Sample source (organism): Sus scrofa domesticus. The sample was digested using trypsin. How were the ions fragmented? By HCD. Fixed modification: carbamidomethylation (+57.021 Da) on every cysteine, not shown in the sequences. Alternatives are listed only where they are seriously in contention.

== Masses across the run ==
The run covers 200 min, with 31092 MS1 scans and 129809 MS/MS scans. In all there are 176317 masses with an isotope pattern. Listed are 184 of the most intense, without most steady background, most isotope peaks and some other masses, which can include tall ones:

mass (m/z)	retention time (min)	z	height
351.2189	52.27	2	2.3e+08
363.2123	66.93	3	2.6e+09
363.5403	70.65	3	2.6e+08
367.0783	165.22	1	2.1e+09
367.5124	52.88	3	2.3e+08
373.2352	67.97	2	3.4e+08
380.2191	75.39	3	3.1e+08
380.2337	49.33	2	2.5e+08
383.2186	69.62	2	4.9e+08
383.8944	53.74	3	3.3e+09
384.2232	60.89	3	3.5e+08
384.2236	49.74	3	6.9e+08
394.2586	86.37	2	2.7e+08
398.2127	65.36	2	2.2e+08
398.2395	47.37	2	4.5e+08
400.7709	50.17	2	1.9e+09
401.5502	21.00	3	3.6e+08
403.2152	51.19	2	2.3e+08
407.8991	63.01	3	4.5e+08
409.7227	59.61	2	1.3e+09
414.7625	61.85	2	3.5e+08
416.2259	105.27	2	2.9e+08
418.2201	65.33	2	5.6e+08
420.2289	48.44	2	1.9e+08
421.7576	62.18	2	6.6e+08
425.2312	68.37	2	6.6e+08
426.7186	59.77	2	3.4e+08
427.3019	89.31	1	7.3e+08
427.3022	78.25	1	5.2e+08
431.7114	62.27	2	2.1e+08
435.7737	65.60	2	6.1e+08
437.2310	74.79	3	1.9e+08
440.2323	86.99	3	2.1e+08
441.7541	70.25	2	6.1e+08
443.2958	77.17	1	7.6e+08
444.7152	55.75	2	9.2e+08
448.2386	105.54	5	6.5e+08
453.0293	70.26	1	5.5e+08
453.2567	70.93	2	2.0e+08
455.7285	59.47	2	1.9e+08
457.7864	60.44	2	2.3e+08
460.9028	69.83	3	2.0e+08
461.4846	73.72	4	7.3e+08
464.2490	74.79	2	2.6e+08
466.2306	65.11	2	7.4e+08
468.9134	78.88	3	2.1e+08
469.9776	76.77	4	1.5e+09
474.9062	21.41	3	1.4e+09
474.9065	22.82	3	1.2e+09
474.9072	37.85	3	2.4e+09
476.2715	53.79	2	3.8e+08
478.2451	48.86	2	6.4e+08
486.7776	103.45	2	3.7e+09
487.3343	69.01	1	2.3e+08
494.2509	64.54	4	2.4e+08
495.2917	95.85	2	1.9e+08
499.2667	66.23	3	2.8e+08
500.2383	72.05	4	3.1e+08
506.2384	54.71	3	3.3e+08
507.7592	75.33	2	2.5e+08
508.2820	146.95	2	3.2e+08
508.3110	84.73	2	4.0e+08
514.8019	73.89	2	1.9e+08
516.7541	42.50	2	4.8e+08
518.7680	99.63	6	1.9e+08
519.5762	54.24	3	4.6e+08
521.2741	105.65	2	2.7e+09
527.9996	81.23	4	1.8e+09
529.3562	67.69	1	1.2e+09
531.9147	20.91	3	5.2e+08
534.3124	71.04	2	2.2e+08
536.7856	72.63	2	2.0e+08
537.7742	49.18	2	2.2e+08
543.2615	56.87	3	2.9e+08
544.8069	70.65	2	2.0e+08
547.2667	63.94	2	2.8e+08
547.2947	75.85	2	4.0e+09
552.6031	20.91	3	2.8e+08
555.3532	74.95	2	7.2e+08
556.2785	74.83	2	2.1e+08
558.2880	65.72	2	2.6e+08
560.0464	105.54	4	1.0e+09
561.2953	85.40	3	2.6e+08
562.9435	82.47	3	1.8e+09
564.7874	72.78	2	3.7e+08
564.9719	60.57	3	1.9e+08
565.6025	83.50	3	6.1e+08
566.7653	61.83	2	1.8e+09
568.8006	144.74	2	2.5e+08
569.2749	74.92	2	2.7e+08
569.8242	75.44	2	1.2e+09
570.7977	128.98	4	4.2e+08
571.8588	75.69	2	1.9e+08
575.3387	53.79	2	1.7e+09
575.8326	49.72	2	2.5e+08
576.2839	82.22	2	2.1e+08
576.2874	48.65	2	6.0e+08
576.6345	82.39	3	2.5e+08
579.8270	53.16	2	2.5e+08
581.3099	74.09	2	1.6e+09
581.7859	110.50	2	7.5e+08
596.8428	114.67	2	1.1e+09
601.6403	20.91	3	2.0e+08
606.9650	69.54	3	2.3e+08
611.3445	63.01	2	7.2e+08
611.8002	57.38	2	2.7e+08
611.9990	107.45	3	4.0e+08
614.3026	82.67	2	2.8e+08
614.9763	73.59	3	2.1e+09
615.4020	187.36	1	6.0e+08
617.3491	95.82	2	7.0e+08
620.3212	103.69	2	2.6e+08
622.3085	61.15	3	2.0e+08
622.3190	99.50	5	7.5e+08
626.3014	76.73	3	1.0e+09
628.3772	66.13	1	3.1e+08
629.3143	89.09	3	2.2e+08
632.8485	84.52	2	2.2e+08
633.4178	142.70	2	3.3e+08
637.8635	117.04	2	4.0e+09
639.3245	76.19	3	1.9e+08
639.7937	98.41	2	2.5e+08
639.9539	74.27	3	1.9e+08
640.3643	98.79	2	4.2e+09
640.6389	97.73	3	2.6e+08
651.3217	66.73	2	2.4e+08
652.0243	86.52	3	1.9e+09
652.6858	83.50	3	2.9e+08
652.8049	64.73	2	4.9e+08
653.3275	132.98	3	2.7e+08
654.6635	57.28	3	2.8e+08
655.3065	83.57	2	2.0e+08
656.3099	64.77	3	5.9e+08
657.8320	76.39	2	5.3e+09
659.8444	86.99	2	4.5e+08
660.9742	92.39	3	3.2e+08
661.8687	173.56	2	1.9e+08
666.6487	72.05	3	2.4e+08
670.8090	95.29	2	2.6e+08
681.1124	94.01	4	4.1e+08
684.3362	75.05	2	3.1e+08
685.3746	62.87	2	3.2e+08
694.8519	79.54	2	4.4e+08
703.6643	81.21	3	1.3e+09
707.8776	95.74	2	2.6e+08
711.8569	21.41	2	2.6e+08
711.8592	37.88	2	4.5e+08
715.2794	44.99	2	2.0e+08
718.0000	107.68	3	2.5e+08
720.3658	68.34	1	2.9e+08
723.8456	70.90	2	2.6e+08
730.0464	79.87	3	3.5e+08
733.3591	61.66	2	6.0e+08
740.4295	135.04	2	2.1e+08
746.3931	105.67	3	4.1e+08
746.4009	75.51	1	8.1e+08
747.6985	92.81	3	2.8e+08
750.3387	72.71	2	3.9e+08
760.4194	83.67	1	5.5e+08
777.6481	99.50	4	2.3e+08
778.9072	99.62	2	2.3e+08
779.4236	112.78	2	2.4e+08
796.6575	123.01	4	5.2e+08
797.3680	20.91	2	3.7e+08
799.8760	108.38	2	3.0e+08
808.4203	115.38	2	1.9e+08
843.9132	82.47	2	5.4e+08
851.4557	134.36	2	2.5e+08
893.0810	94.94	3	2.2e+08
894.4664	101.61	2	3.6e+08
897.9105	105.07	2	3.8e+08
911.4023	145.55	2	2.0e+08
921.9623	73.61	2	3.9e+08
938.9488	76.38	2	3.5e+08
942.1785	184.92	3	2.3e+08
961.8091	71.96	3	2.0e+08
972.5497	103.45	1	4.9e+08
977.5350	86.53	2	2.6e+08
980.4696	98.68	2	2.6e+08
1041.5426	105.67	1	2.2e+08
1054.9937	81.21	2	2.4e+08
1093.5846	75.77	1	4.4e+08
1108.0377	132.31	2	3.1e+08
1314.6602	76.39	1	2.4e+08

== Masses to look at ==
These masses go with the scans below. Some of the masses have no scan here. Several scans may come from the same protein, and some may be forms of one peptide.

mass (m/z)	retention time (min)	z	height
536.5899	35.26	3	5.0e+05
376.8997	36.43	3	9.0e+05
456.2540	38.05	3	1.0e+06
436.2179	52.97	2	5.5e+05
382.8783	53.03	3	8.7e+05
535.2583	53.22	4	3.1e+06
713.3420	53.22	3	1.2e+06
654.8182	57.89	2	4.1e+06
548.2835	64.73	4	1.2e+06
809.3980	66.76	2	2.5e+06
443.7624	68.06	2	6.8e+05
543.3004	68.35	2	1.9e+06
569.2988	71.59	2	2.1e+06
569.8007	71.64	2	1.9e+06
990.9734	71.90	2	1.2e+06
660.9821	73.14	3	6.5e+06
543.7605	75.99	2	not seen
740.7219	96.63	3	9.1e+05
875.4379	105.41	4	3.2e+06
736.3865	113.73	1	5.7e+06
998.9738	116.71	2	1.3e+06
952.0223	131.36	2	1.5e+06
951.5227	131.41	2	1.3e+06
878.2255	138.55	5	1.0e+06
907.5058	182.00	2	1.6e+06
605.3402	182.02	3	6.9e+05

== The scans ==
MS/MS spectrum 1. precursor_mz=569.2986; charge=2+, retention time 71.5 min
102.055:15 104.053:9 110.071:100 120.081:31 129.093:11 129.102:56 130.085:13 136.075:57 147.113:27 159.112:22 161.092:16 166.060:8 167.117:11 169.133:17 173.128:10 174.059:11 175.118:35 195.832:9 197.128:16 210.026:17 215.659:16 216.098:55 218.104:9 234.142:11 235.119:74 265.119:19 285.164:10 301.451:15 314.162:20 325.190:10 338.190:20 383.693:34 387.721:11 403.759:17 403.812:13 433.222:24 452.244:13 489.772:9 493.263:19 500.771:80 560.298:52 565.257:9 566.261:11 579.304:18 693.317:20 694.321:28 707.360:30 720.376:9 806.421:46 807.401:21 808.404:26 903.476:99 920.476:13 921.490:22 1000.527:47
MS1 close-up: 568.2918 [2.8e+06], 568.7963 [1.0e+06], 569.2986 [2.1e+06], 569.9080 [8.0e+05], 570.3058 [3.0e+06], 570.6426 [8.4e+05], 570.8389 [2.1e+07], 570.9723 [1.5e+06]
Plausible peptides:
1) HPPVQWAFR	99%
Protein: Retinoic acid receptor responder protein 2 (RARRES2, A0A4X1UNM4)
Fragment ions: 110.071 = imm(H), 120.081 = imm(F), 169.133 = PV-CO internal, 175.118 = y1, 197.128 = PV internal, 235.119 = b2, 314.162 = b3-H2O, 452.244 = y7++, 500.771 = y8++, 560.298 = p-H2O++, 579.304 = y4, 707.360 = y5, 806.421 = y6, 903.476 = y7, 1000.527 = y8

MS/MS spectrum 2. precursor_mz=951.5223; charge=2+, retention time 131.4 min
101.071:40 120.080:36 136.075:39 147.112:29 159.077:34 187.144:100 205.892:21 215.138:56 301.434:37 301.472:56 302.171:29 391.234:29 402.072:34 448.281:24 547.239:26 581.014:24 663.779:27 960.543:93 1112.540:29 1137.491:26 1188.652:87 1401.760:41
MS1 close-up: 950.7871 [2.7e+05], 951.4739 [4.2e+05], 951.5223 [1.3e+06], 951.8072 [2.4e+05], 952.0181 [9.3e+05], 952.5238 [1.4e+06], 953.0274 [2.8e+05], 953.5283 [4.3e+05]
Plausible peptides:
1) TISAQNVDILQNTLMIK	90%
Protein: Alpha-galactosidase (A0A4X1W3P2)
Fragment ions: 101.071 = imm(Q), 147.112 = y1, 159.077 = SA internal, 187.144 = a2, 215.138 = b2, 302.171 = b3, 391.234 = y3, 960.543 = y8, 1188.652 = y10, 1401.760 = y12

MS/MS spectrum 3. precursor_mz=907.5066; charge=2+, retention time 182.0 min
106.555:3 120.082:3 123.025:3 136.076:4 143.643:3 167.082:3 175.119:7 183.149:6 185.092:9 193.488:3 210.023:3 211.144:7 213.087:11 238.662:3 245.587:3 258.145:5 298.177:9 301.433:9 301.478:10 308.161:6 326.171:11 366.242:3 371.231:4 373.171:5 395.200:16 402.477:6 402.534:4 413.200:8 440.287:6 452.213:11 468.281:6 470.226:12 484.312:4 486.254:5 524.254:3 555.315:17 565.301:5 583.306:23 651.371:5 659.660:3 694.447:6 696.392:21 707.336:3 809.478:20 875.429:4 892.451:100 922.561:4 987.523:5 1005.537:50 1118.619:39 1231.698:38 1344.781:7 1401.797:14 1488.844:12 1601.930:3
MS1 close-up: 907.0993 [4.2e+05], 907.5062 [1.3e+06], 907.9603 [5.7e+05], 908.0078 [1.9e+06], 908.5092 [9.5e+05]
Plausible peptides:
1) DPLSGLLLLPASLEGYR	99%
Protein: Envoplakin (EVPL, A0A8D1AG11)
Fragment ions: 136.076 = imm(Y), 175.119 = y1, 183.149 = PL-CO internal, 185.092 = a2, 211.144 = PL internal, 213.087 = b2, 258.145 = LSG internal, 298.177 = a3, 308.161 = b3-H2O, 326.171 = b3, 371.231 = LSGL internal, 395.200 = y3, 413.200 = b4, 452.213 = b5-H2O, 468.281 = PLSGL internal, 470.226 = b5, 524.254 = y4, 555.315 = a6, 565.301 = b6-H2O, 583.306 = b6, 696.392 = b7, 707.336 = y6-NH3, 809.478 = b8, 875.429 = y8-NH3, 892.451 = y8, 922.561 = b9, 987.523 = y9-H2O, 1005.537 = y9, 1118.619 = y10, 1231.698 = y11, 1344.781 = y12, 1401.797 = y13, 1488.844 = y14, 1601.930 = y15

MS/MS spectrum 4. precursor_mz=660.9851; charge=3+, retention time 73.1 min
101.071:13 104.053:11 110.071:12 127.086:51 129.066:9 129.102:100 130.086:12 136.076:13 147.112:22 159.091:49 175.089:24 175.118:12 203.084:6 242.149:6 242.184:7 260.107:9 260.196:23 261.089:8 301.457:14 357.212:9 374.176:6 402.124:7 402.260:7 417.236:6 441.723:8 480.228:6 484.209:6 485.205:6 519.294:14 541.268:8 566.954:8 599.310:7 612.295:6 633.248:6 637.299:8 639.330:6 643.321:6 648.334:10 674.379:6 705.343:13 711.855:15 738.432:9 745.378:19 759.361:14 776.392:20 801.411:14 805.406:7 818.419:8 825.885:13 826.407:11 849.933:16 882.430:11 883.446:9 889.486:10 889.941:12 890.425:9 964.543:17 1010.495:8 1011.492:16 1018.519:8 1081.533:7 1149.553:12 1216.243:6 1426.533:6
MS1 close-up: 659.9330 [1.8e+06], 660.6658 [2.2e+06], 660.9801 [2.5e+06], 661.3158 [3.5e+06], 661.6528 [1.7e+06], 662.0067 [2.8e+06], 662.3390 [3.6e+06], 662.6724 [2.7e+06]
Plausible peptides:
1) AMKDEEKMEIQEMQLK	50%
2) AMKDEEKMELQEMQLK	50%
These differ only by I and L, which have the same mass.
Protein: Tropomyosin alpha-4 chain (TPM4, P67937)
Fragment ions, assuming the first: 101.071 = imm(Q), 104.053 = imm(M), 129.102 = y1-H2O, 130.086 = y1-NH3, 147.112 = y1, 175.089 = a2, 203.084 = b2, 242.184 = y2-H2O, 260.196 = y2, 374.176 = MEI internal, 519.294 = y4, 639.330 = y10++, 648.334 = y5, 759.361 = y6-NH3, 776.392 = y6, 825.885 = y13++, 889.486 = y7, 889.941 = y14++, 1018.519 = y8, 1149.553 = y9

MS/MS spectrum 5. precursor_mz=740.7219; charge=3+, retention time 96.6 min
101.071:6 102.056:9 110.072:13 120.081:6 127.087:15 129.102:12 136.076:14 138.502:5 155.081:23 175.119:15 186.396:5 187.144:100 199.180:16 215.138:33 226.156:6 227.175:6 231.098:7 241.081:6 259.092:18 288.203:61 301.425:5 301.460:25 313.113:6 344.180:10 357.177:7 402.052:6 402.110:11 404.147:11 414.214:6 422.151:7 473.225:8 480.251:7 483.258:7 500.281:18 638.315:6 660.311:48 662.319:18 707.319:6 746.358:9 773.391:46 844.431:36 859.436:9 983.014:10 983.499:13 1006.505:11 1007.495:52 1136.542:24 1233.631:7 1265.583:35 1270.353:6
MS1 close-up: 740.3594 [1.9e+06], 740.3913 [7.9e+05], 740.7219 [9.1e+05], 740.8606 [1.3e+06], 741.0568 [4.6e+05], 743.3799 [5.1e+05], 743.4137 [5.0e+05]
Plausible peptides:
1) GPVPLQQHQQVFLWEQQR picked at isotope +2	70%
Protein: Histone deacetylase (HDAC7, A0A0B8RVV1), if the peptide is right
Fragment ions: 101.071 = imm(Q), 102.056 = imm(E), 110.072 = imm(H), 120.081 = imm(F), 127.087 = a2, 155.081 = b2, 175.119 = y1, 226.156 = a3, 414.214 = y3-NH3, 746.358 = y5, 859.436 = y6, 983.014 = y15++, 1006.505 = y7, 1233.631 = y9

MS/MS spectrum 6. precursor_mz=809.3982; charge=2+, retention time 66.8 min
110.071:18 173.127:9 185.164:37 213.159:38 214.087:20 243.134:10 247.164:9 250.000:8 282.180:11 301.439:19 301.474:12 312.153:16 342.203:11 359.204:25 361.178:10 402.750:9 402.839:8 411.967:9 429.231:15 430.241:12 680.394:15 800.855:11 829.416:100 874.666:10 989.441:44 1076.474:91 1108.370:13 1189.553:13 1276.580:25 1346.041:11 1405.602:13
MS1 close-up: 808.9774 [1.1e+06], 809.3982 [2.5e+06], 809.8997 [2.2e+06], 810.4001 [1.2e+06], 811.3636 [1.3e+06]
Plausible peptides:
1) VLESLSCPSNTAPSR	99%
Protein: GDH/6PGL endoplasmic bifunctional protein (A0A8D1M2Y9)
Fragment ions: 185.164 = a2, 213.159 = b2, 243.134 = LE internal, 342.203 = b3, 359.204 = y3, 429.231 = b4, 430.241 = y4, 829.416 = y8, 989.441 = y9, 1076.474 = y10, 1189.553 = y11, 1276.580 = y12

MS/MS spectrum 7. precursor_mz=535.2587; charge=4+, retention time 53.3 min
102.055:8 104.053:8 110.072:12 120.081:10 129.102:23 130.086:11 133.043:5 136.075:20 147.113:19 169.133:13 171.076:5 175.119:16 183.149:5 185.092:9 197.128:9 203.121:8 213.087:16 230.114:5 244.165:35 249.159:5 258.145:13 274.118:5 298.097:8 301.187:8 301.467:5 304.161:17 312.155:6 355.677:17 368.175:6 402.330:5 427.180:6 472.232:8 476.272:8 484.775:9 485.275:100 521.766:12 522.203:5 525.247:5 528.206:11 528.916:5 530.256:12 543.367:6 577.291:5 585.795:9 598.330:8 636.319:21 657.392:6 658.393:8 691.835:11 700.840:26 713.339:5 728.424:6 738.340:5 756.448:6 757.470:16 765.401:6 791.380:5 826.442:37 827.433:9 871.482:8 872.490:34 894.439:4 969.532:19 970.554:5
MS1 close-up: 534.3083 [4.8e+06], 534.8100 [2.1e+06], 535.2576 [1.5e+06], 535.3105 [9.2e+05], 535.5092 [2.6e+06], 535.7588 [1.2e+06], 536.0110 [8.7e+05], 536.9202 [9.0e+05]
Plausible peptides:
1) MVHCPIETQVQREPEER	99%
Protein: Retinoic acid receptor responder protein 2 (RARRES2, A0A4X1UNM4)
Fragment ions: 102.055 = imm(E), 104.053 = imm(M), 110.072 = imm(H), 133.043 = imm(C(cam)), 175.119 = y1, 203.121 = a2, 304.161 = y2, 368.175 = b3, 472.232 = y7++, 521.766 = y8++, 528.206 = b4, 530.256 = y4, 585.795 = y9++, 636.319 = y10++, 691.835 = y11-H2O++, 700.840 = y11++, 713.339 = p+++, 738.340 = b6

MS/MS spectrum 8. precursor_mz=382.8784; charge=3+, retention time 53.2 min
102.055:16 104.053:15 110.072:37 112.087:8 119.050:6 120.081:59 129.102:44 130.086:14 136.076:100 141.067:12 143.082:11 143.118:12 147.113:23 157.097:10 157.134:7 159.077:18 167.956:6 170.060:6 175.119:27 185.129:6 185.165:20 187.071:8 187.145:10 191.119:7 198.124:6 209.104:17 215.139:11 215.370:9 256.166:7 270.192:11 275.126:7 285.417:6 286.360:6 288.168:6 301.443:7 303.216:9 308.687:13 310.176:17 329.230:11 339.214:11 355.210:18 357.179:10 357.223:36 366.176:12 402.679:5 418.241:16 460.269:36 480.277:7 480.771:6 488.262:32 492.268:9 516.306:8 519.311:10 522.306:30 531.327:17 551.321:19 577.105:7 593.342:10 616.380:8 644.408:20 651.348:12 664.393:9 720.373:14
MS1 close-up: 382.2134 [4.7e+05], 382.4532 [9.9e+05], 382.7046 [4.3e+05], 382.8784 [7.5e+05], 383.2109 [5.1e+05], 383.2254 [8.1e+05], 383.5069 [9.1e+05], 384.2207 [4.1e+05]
Plausible peptides:
1) GEESVLLDRK picked at isotope +1	90%
Protein: Envoplakin (EVPL, A0A8D1AG11)
Fragment ions: 102.055 = imm(E), 112.087 = imm(R-NH3), 129.102 = y1-H2O, 130.086 = y1-NH3, 147.113 = y1, 159.077 = a2, 187.071 = b2, 303.216 = y2, 418.241 = y3, 480.277 = y8++, 531.327 = y4, 644.408 = y5

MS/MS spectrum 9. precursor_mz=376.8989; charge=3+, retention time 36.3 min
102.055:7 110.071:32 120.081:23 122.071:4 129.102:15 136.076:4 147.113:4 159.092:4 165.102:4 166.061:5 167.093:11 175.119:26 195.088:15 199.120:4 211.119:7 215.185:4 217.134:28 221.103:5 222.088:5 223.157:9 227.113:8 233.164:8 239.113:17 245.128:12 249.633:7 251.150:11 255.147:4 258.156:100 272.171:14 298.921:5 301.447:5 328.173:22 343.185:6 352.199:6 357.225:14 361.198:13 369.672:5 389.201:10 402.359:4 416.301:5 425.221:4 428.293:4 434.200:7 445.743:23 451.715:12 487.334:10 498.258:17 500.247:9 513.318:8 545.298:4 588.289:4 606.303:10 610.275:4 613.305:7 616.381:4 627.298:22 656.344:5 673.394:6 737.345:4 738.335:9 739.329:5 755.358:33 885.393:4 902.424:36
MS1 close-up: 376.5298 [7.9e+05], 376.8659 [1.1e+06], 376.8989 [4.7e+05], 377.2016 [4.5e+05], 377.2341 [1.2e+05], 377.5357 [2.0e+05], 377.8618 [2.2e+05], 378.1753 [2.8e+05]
Plausible peptides:
1) RLSVGEAIRK	90%
Protein: Envoplakin (EVPL, A0A8D1AG11)
Fragment ions: 102.055 = imm(E), 129.102 = y1-H2O, 147.113 = y1, 357.225 = b3, 416.301 = y3, 487.334 = y4, 513.318 = b5, 616.381 = y5, 673.394 = y6

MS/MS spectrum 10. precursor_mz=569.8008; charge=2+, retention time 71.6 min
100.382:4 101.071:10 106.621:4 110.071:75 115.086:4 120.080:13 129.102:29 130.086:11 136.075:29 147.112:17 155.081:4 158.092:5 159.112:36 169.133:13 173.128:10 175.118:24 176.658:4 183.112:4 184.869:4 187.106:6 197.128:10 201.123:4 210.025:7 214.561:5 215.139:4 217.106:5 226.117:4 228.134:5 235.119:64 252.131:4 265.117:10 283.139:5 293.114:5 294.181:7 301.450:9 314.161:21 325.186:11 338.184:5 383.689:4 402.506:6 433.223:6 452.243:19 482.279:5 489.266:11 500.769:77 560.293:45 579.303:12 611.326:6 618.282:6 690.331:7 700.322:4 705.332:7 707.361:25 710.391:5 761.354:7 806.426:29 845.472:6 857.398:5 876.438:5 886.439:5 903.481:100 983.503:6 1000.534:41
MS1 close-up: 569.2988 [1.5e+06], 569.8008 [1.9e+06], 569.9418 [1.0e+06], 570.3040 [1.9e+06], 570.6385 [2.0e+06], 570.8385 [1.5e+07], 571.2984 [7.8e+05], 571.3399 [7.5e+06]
Plausible peptides:
1) HPPVQWAFR picked at isotope +1	99%
Protein: Retinoic acid receptor responder protein 2 (RARRES2, A0A4X1UNM4)
Fragment ions: 101.071 = imm(Q), 110.071 = imm(H), 120.080 = imm(F), 158.092 = y1-NH3, 169.133 = PV-CO internal, 175.118 = y1, 197.128 = PV internal, 217.106 = b2-H2O, 228.134 = VQ internal, 235.119 = b2, 294.181 = PPV internal, 314.161 = b3-H2O, 325.186 = PVQ internal, 452.243 = y7++, 500.769 = y8++, 560.293 = p-H2O++, 579.303 = y4, 690.331 = y5-NH3, 707.361 = y5, 806.426 = y6, 903.481 = y7, 983.503 = y8-NH3, 1000.534 = y8

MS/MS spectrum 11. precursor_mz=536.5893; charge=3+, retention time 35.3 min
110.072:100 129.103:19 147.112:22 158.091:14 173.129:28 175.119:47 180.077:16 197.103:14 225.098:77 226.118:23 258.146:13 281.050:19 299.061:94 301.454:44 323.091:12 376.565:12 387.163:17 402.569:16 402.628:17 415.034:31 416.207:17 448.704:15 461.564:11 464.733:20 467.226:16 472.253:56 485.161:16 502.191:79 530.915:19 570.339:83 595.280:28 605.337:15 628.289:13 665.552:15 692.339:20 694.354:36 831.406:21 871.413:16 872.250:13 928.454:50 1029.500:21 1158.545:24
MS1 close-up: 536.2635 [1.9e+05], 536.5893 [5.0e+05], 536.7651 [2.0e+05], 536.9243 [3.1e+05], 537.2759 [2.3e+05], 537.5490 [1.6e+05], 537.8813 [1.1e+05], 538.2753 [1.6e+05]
Plausible peptides:
1) HSPQETPHVQYER	99%
Protein: Ciliary neurotrophic factor receptor subunit alpha (CNTFR, F1SEB5)
Fragment ions: 110.072 = imm(H), 158.091 = y1-NH3, 175.119 = y1, 197.103 = a2, 225.098 = b2, 226.118 = PQ internal, 416.207 = y6++, 448.704 = b8-H2O++, 464.733 = y7++, 467.226 = y3, 530.915 = p-NH3+++, 595.280 = y4, 692.339 = y11++, 694.354 = y5, 831.406 = y6, 928.454 = y7, 1029.500 = y8, 1158.545 = y9

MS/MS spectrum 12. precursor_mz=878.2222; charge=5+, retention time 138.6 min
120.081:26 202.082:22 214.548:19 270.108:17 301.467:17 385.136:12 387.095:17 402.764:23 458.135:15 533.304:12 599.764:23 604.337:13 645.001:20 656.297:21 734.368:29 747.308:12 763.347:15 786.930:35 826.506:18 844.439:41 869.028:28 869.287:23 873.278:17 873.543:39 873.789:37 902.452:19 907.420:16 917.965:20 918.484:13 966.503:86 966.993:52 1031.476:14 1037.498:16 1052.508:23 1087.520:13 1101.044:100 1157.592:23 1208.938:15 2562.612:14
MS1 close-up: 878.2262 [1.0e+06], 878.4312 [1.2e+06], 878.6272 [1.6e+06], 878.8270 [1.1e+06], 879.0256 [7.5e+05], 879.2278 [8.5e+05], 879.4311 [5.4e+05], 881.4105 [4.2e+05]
Plausible peptides:
1) SNTGGQAFPQCVFDHWQILPGDPFDNTSRPSQVVAETRK	90%
Protein: Elongation factor 2 (A0A8D1M3L4)
Fragment ions: 120.081 = imm(F), 202.082 = b2, 270.108 = PGD internal, 533.304 = y4, 604.337 = y5, 734.368 = y20+++, 747.308 = PQCVFD internal, 763.347 = b8, 786.930 = y14++, 844.439 = y15++, 917.965 = y16++, 966.503 = y17++, 1052.508 = y19++, 1101.044 = y20++, 1157.592 = y21++, 1208.938 = y31+++

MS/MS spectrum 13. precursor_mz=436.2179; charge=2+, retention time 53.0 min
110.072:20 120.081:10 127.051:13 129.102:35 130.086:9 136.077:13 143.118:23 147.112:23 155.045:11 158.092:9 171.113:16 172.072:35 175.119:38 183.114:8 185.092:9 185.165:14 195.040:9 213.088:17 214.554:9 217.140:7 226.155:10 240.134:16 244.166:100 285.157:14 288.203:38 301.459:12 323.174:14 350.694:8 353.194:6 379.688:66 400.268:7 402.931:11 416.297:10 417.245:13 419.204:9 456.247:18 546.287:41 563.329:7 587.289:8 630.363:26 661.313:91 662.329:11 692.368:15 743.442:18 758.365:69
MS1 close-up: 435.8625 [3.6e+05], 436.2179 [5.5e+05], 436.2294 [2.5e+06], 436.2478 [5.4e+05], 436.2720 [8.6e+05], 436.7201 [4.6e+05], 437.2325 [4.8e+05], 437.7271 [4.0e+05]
Plausible peptides:
1) GNLMPDPK	90%
Protein: Alpha-galactosidase (A0A4X1W3P2)
Fragment ions: 129.102 = y1-H2O, 130.086 = y1-NH3, 147.112 = y1, 155.045 = b2-NH3, 172.072 = b2, 226.155 = y2-H2O, 244.166 = y2, 285.157 = b3, 350.694 = y6++, 456.247 = y4, 587.289 = y5

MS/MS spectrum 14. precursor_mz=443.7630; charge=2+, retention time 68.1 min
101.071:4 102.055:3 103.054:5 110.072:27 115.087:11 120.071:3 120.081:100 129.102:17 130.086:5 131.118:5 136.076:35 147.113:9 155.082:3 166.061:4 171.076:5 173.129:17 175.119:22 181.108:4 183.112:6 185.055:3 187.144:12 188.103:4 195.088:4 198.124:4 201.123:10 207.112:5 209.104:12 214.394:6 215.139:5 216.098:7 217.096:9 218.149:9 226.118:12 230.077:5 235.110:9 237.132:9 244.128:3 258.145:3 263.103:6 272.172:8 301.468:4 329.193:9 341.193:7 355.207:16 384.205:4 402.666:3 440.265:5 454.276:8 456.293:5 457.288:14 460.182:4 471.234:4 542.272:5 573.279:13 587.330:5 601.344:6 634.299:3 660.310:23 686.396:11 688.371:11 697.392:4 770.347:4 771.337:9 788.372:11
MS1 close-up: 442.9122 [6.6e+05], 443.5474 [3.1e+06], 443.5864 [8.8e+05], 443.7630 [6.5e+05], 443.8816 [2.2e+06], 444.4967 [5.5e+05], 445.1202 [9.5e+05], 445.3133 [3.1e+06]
Plausible peptides:
1) TVVMPIAR	90%
Protein: Histone deacetylase (HDAC7, A0A0B8RVV1)
Fragment ions: 173.129 = a2, 175.119 = y1, 183.112 = b2-H2O, 201.123 = b2, 456.293 = y4, 587.330 = y5, 686.396 = y6

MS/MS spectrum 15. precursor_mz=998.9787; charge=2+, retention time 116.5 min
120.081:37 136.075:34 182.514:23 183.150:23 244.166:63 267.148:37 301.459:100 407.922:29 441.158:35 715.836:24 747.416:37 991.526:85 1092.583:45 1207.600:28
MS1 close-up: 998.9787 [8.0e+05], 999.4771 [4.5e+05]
Plausible peptides:
1) ETGVNSAMDTPFPAGTFVR	60%
Protein: Retinoic acid receptor responder protein 2 (RARRES2, A0A4X1UNM4), if the peptide is right
Fragment ions: 120.081 = imm(F), 747.416 = y7, 991.526 = y9, 1092.583 = y10, 1207.600 = y11

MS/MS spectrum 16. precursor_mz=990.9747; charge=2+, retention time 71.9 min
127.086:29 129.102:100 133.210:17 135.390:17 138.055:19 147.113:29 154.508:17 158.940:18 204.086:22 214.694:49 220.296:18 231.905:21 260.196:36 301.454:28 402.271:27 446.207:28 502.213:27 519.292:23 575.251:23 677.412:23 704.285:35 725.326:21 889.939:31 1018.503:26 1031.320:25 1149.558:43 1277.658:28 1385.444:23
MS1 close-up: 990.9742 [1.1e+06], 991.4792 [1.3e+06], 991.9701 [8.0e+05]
Plausible peptides:
1) AMKDEEKMEIQEMQLK	50%
2) AMKDEEKMELQEMQLK	50%
These differ only by I and L, which have the same mass.
Protein: Tropomyosin alpha-4 chain (TPM4, P67937)
Fragment ions, assuming the first: 129.102 = y1-H2O, 147.113 = y1, 260.196 = y2, 446.207 = b4, 502.213 = KDEE internal, 519.292 = y4, 575.251 = b5, 704.285 = b6, 889.939 = y14++, 1149.558 = y9, 1277.658 = y10

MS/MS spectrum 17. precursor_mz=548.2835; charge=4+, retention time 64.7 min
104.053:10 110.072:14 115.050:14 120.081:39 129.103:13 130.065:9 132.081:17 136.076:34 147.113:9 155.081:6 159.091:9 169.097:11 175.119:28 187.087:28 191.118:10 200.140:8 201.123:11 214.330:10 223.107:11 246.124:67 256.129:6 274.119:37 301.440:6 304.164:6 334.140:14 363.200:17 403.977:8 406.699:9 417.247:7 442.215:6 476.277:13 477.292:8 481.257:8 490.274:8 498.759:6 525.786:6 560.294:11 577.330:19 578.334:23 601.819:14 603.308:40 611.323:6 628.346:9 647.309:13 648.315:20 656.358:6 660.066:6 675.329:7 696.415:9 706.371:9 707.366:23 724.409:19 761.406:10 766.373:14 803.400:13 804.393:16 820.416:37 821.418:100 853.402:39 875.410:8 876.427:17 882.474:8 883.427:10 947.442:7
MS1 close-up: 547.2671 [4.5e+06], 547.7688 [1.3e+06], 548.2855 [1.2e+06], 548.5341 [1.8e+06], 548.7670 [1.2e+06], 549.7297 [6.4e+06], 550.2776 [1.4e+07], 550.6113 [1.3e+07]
Plausible peptides:
1) GRKEPGVPASASTVSYGELER	90%
Protein: Myosin heavy chain 14 (MYH14, A0A8D1QUJ6)
Fragment ions: 136.076 = imm(Y), 175.119 = y1, 256.129 = PAS internal, 304.164 = y2, 417.247 = y3, 481.257 = b10-H2O++, 490.274 = b10++, 525.786 = b11++, 560.294 = b12-H2O++, 603.308 = y5, 611.323 = b13-NH3++, 696.415 = a7, 724.409 = b7, 766.373 = y6, 803.400 = y16-NH3++, 853.402 = y7

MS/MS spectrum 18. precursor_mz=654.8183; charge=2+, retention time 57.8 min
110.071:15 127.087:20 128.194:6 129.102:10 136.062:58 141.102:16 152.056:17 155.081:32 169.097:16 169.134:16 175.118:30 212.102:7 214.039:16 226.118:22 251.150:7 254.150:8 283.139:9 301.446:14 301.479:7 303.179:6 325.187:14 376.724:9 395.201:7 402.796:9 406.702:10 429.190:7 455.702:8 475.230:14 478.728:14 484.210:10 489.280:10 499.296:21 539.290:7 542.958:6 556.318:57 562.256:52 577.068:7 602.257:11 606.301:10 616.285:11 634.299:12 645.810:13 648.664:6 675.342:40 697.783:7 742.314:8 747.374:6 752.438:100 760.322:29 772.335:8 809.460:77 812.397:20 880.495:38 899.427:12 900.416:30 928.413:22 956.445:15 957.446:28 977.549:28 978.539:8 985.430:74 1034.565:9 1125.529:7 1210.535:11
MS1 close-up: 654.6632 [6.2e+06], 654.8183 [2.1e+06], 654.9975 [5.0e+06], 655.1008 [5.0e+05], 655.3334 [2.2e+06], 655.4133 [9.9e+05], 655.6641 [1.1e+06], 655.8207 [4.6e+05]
Plausible peptides:
1) [Gln->pyro-Glu]-QAGLGSHLSGNER	99%
Protein: Transforming growth factor-beta-induced protein ig-h3 (TGFBI, O11780)
Fragment ions: 110.071 = imm(H), 155.081 = a2, 175.118 = y1, 212.102 = a3, 395.201 = LGSH internal, 406.702 = y7++, 478.728 = y9++, 562.256 = y5, 616.285 = b7-H2O, 645.810 = p-H2O++, 675.342 = y6, 747.374 = b8, 812.397 = y7, 899.427 = y8, 956.445 = y9
Likely also present: SGDRGETGPAGPAGPVGPVGAR, charge 3, m/z 654.66; its peaks: 303.179 = y3, 499.296 = y5, 556.318 = y6, 752.438 = y8, 760.322 = b8, 809.460 = y9, 880.495 = y10, 928.413 = b10, 977.549 = y11, 985.430 = b11, 1034.565 = y12, 1210.535 = b14

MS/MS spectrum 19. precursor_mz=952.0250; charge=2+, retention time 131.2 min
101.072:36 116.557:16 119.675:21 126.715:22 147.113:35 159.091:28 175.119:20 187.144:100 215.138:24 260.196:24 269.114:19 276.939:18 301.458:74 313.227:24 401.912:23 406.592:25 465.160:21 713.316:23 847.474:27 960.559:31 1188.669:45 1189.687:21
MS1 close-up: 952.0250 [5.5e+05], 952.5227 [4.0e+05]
Plausible peptides:
1) TISAQNVDILQNTLMIK picked at isotope +1	90%
Protein: Alpha-galactosidase (A0A4X1W3P2)
Fragment ions: 101.072 = imm(Q), 147.113 = y1, 187.144 = a2, 215.138 = b2, 260.196 = y2, 847.474 = y7, 960.559 = y8, 1188.669 = y10

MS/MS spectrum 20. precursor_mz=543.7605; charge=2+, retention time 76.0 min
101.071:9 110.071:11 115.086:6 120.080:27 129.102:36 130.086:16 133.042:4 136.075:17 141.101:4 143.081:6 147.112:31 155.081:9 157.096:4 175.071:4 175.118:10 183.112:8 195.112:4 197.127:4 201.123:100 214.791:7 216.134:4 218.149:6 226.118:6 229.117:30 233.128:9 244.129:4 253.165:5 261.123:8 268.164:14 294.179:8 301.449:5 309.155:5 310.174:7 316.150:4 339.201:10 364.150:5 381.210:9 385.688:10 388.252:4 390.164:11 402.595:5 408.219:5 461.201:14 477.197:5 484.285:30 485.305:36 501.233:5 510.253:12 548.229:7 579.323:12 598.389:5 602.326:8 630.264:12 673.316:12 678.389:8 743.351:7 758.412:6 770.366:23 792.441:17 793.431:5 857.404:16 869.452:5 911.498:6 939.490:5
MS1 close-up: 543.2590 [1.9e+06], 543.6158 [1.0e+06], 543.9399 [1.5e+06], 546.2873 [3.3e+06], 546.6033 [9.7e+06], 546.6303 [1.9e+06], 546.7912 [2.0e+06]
Plausible peptides:
1) DLSPYEAYK picked at isotope +1	99%
Protein: Envoplakin (EVPL, A0A8D1AG11)
Fragment ions: 129.102 = y1-H2O, 130.086 = y1-NH3, 136.075 = imm(Y), 147.112 = y1, 201.123 = a2, 229.117 = b2, 310.174 = y2, 316.150 = b3, 364.150 = YEA internal, 381.210 = y3, 385.688 = y6++, 390.164 = PYE internal, 461.201 = PYEA internal, 477.197 = SPYE internal, 510.253 = y4, 673.316 = y5, 770.366 = y6, 857.404 = y7

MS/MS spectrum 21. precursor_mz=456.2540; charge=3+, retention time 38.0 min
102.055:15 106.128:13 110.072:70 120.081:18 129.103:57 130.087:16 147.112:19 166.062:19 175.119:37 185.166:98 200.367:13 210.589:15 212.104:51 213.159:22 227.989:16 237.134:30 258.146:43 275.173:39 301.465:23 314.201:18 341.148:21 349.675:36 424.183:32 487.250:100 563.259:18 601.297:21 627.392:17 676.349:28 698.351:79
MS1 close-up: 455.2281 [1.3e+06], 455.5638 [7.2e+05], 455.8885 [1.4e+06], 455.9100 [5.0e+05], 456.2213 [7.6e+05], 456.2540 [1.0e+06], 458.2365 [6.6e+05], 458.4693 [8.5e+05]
Plausible peptides: none found

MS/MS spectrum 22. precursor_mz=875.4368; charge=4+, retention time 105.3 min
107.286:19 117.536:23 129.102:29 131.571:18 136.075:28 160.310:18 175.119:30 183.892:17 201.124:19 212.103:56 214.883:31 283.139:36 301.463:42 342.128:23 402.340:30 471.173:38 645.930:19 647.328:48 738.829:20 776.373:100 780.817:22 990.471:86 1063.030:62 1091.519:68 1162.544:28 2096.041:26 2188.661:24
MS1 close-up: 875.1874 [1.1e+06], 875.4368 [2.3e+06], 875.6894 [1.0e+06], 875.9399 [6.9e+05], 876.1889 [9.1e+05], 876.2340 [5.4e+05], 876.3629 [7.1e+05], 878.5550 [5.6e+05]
Plausible peptides:
1) EGLNSVIKPTQYKPVPDEEPNATDVEETLER picked at isotope +1	55%
Protein: Nuclear cap-binding protein subunit 1 (NCBP1, A0A4X1UCA5), if the peptide is right
Fragment ions: 136.075 = imm(Y), 175.119 = y1, 212.103 = PN internal, 283.139 = PNA internal, 342.128 = PDE internal, 647.328 = y5, 776.373 = y6, 990.471 = y8, 1063.030 = b19++, 1091.519 = y9, 1162.544 = y10

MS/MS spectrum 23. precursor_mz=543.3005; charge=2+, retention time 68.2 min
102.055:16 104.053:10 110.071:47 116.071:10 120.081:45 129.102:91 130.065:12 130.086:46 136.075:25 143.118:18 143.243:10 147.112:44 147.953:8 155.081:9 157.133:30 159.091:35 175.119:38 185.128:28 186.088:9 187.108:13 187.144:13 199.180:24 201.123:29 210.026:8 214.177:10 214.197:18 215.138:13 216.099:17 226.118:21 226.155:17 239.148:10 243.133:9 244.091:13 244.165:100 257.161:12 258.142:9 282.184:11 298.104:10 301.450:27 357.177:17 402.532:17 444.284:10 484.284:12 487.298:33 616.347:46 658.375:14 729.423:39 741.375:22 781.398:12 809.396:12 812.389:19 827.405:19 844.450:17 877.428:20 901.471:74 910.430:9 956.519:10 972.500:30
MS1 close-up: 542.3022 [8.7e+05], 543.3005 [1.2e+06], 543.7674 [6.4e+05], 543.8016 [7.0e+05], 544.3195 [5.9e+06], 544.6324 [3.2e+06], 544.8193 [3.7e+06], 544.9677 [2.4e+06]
Plausible peptides:
1) LAGDIEAAAVR	99%
Protein: GDH/6PGL endoplasmic bifunctional protein (A0A8D1M2Y9)
Fragment ions: 102.055 = imm(E), 157.133 = a2, 175.119 = y1, 185.128 = b2, 244.091 = AGD internal, 257.161 = y2-NH3, 357.177 = b4, 487.298 = y5, 729.423 = y7, 741.375 = b8, 844.450 = y8, 901.471 = y9, 972.500 = y10

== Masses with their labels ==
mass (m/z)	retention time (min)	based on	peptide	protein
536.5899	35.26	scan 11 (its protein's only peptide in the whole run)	HSPQETPHVQYER	CNTFR (rests on one peptide)
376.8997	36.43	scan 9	RLSVGEAIRK	EVPL
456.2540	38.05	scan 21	not assigned	-
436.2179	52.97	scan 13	GNLMPDPK	Alpha-galactosidase (A0A4X1W3P2)
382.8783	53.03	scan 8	GEESVLLDRK picked at isotope +1	EVPL
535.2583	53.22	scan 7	MVHCPIETQVQREPEER	RARRES2
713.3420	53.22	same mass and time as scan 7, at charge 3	MVHCPIETQVQREPEER	RARRES2
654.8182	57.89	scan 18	[Gln->pyro-Glu]-QAGLGSHLSGNER	TGFBI
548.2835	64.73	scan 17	GRKEPGVPASASTVSYGELER	MYH14
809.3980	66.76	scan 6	VLESLSCPSNTAPSR	GDH/6PGL endoplasmic bifunctional protein (A0A8D1M2Y9)
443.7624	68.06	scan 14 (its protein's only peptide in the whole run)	TVVMPIAR	HDAC7 (rests on one peptide)
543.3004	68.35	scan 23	LAGDIEAAAVR	GDH/6PGL endoplasmic bifunctional protein (A0A8D1M2Y9)
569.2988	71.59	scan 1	HPPVQWAFR	RARRES2
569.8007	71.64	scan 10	HPPVQWAFR picked at isotope +1	RARRES2
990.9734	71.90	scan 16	AMKDEEKMEIQEMQLK (I or L uncertain)	TPM4
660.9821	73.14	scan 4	AMKDEEKMEIQEMQLK (I or L uncertain)	TPM4
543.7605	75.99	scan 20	DLSPYEAYK picked at isotope +1	EVPL
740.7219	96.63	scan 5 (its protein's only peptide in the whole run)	GPVPLQQHQQVFLWEQQR picked at isotope +2 (uncertain)	HDAC7, if the peptide is right (rests on one peptide)
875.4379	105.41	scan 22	EGLNSVIKPTQYKPVPDEEPNATDVEETLER picked at isotope +1 (uncertain)	NCBP1, if the peptide is right
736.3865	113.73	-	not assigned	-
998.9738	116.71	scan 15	ETGVNSAMDTPFPAGTFVR (uncertain)	RARRES2, if the peptide is right
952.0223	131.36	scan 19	TISAQNVDILQNTLMIK picked at isotope +1	Alpha-galactosidase (A0A4X1W3P2)
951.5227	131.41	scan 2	TISAQNVDILQNTLMIK	Alpha-galactosidase (A0A4X1W3P2)
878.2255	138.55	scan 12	SNTGGQAFPQCVFDHWQILPGDPFDNTSRPSQVVAETRK	Elongation factor 2 (A0A8D1M3L4)
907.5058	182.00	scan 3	DPLSGLLLLPASLEGYR	EVPL
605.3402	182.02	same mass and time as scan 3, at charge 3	DPLSGLLLLPASLEGYR	EVPL

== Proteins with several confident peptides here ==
- Scans 1, 7 and 10: 2 peptides of Retinoic acid receptor responder protein 2 (RARRES2, A0A4X1UNM4). These scans cover residues 276-284 and 350-366 of its 399 residues. Scan 15 may belong here too.
- Scans 2, 13 and 19: 2 peptides of Alpha-galactosidase (A0A4X1W3P2). These scans cover residues 89-96 and 288-304 of its 436 residues.
- Scans 3, 8, 9 and 20: 4 peptides of Envoplakin (EVPL, A0A8D1AG11). These scans cover residues 1696-1704, 1733-1742, 1914-1923 and 2003-2019 of its 2033 residues.
- Scans 6 and 23: 2 peptides of GDH/6PGL endoplasmic bifunctional protein (A0A8D1M2Y9). These scans cover residues 100-114 and 588-598 of its 812 residues.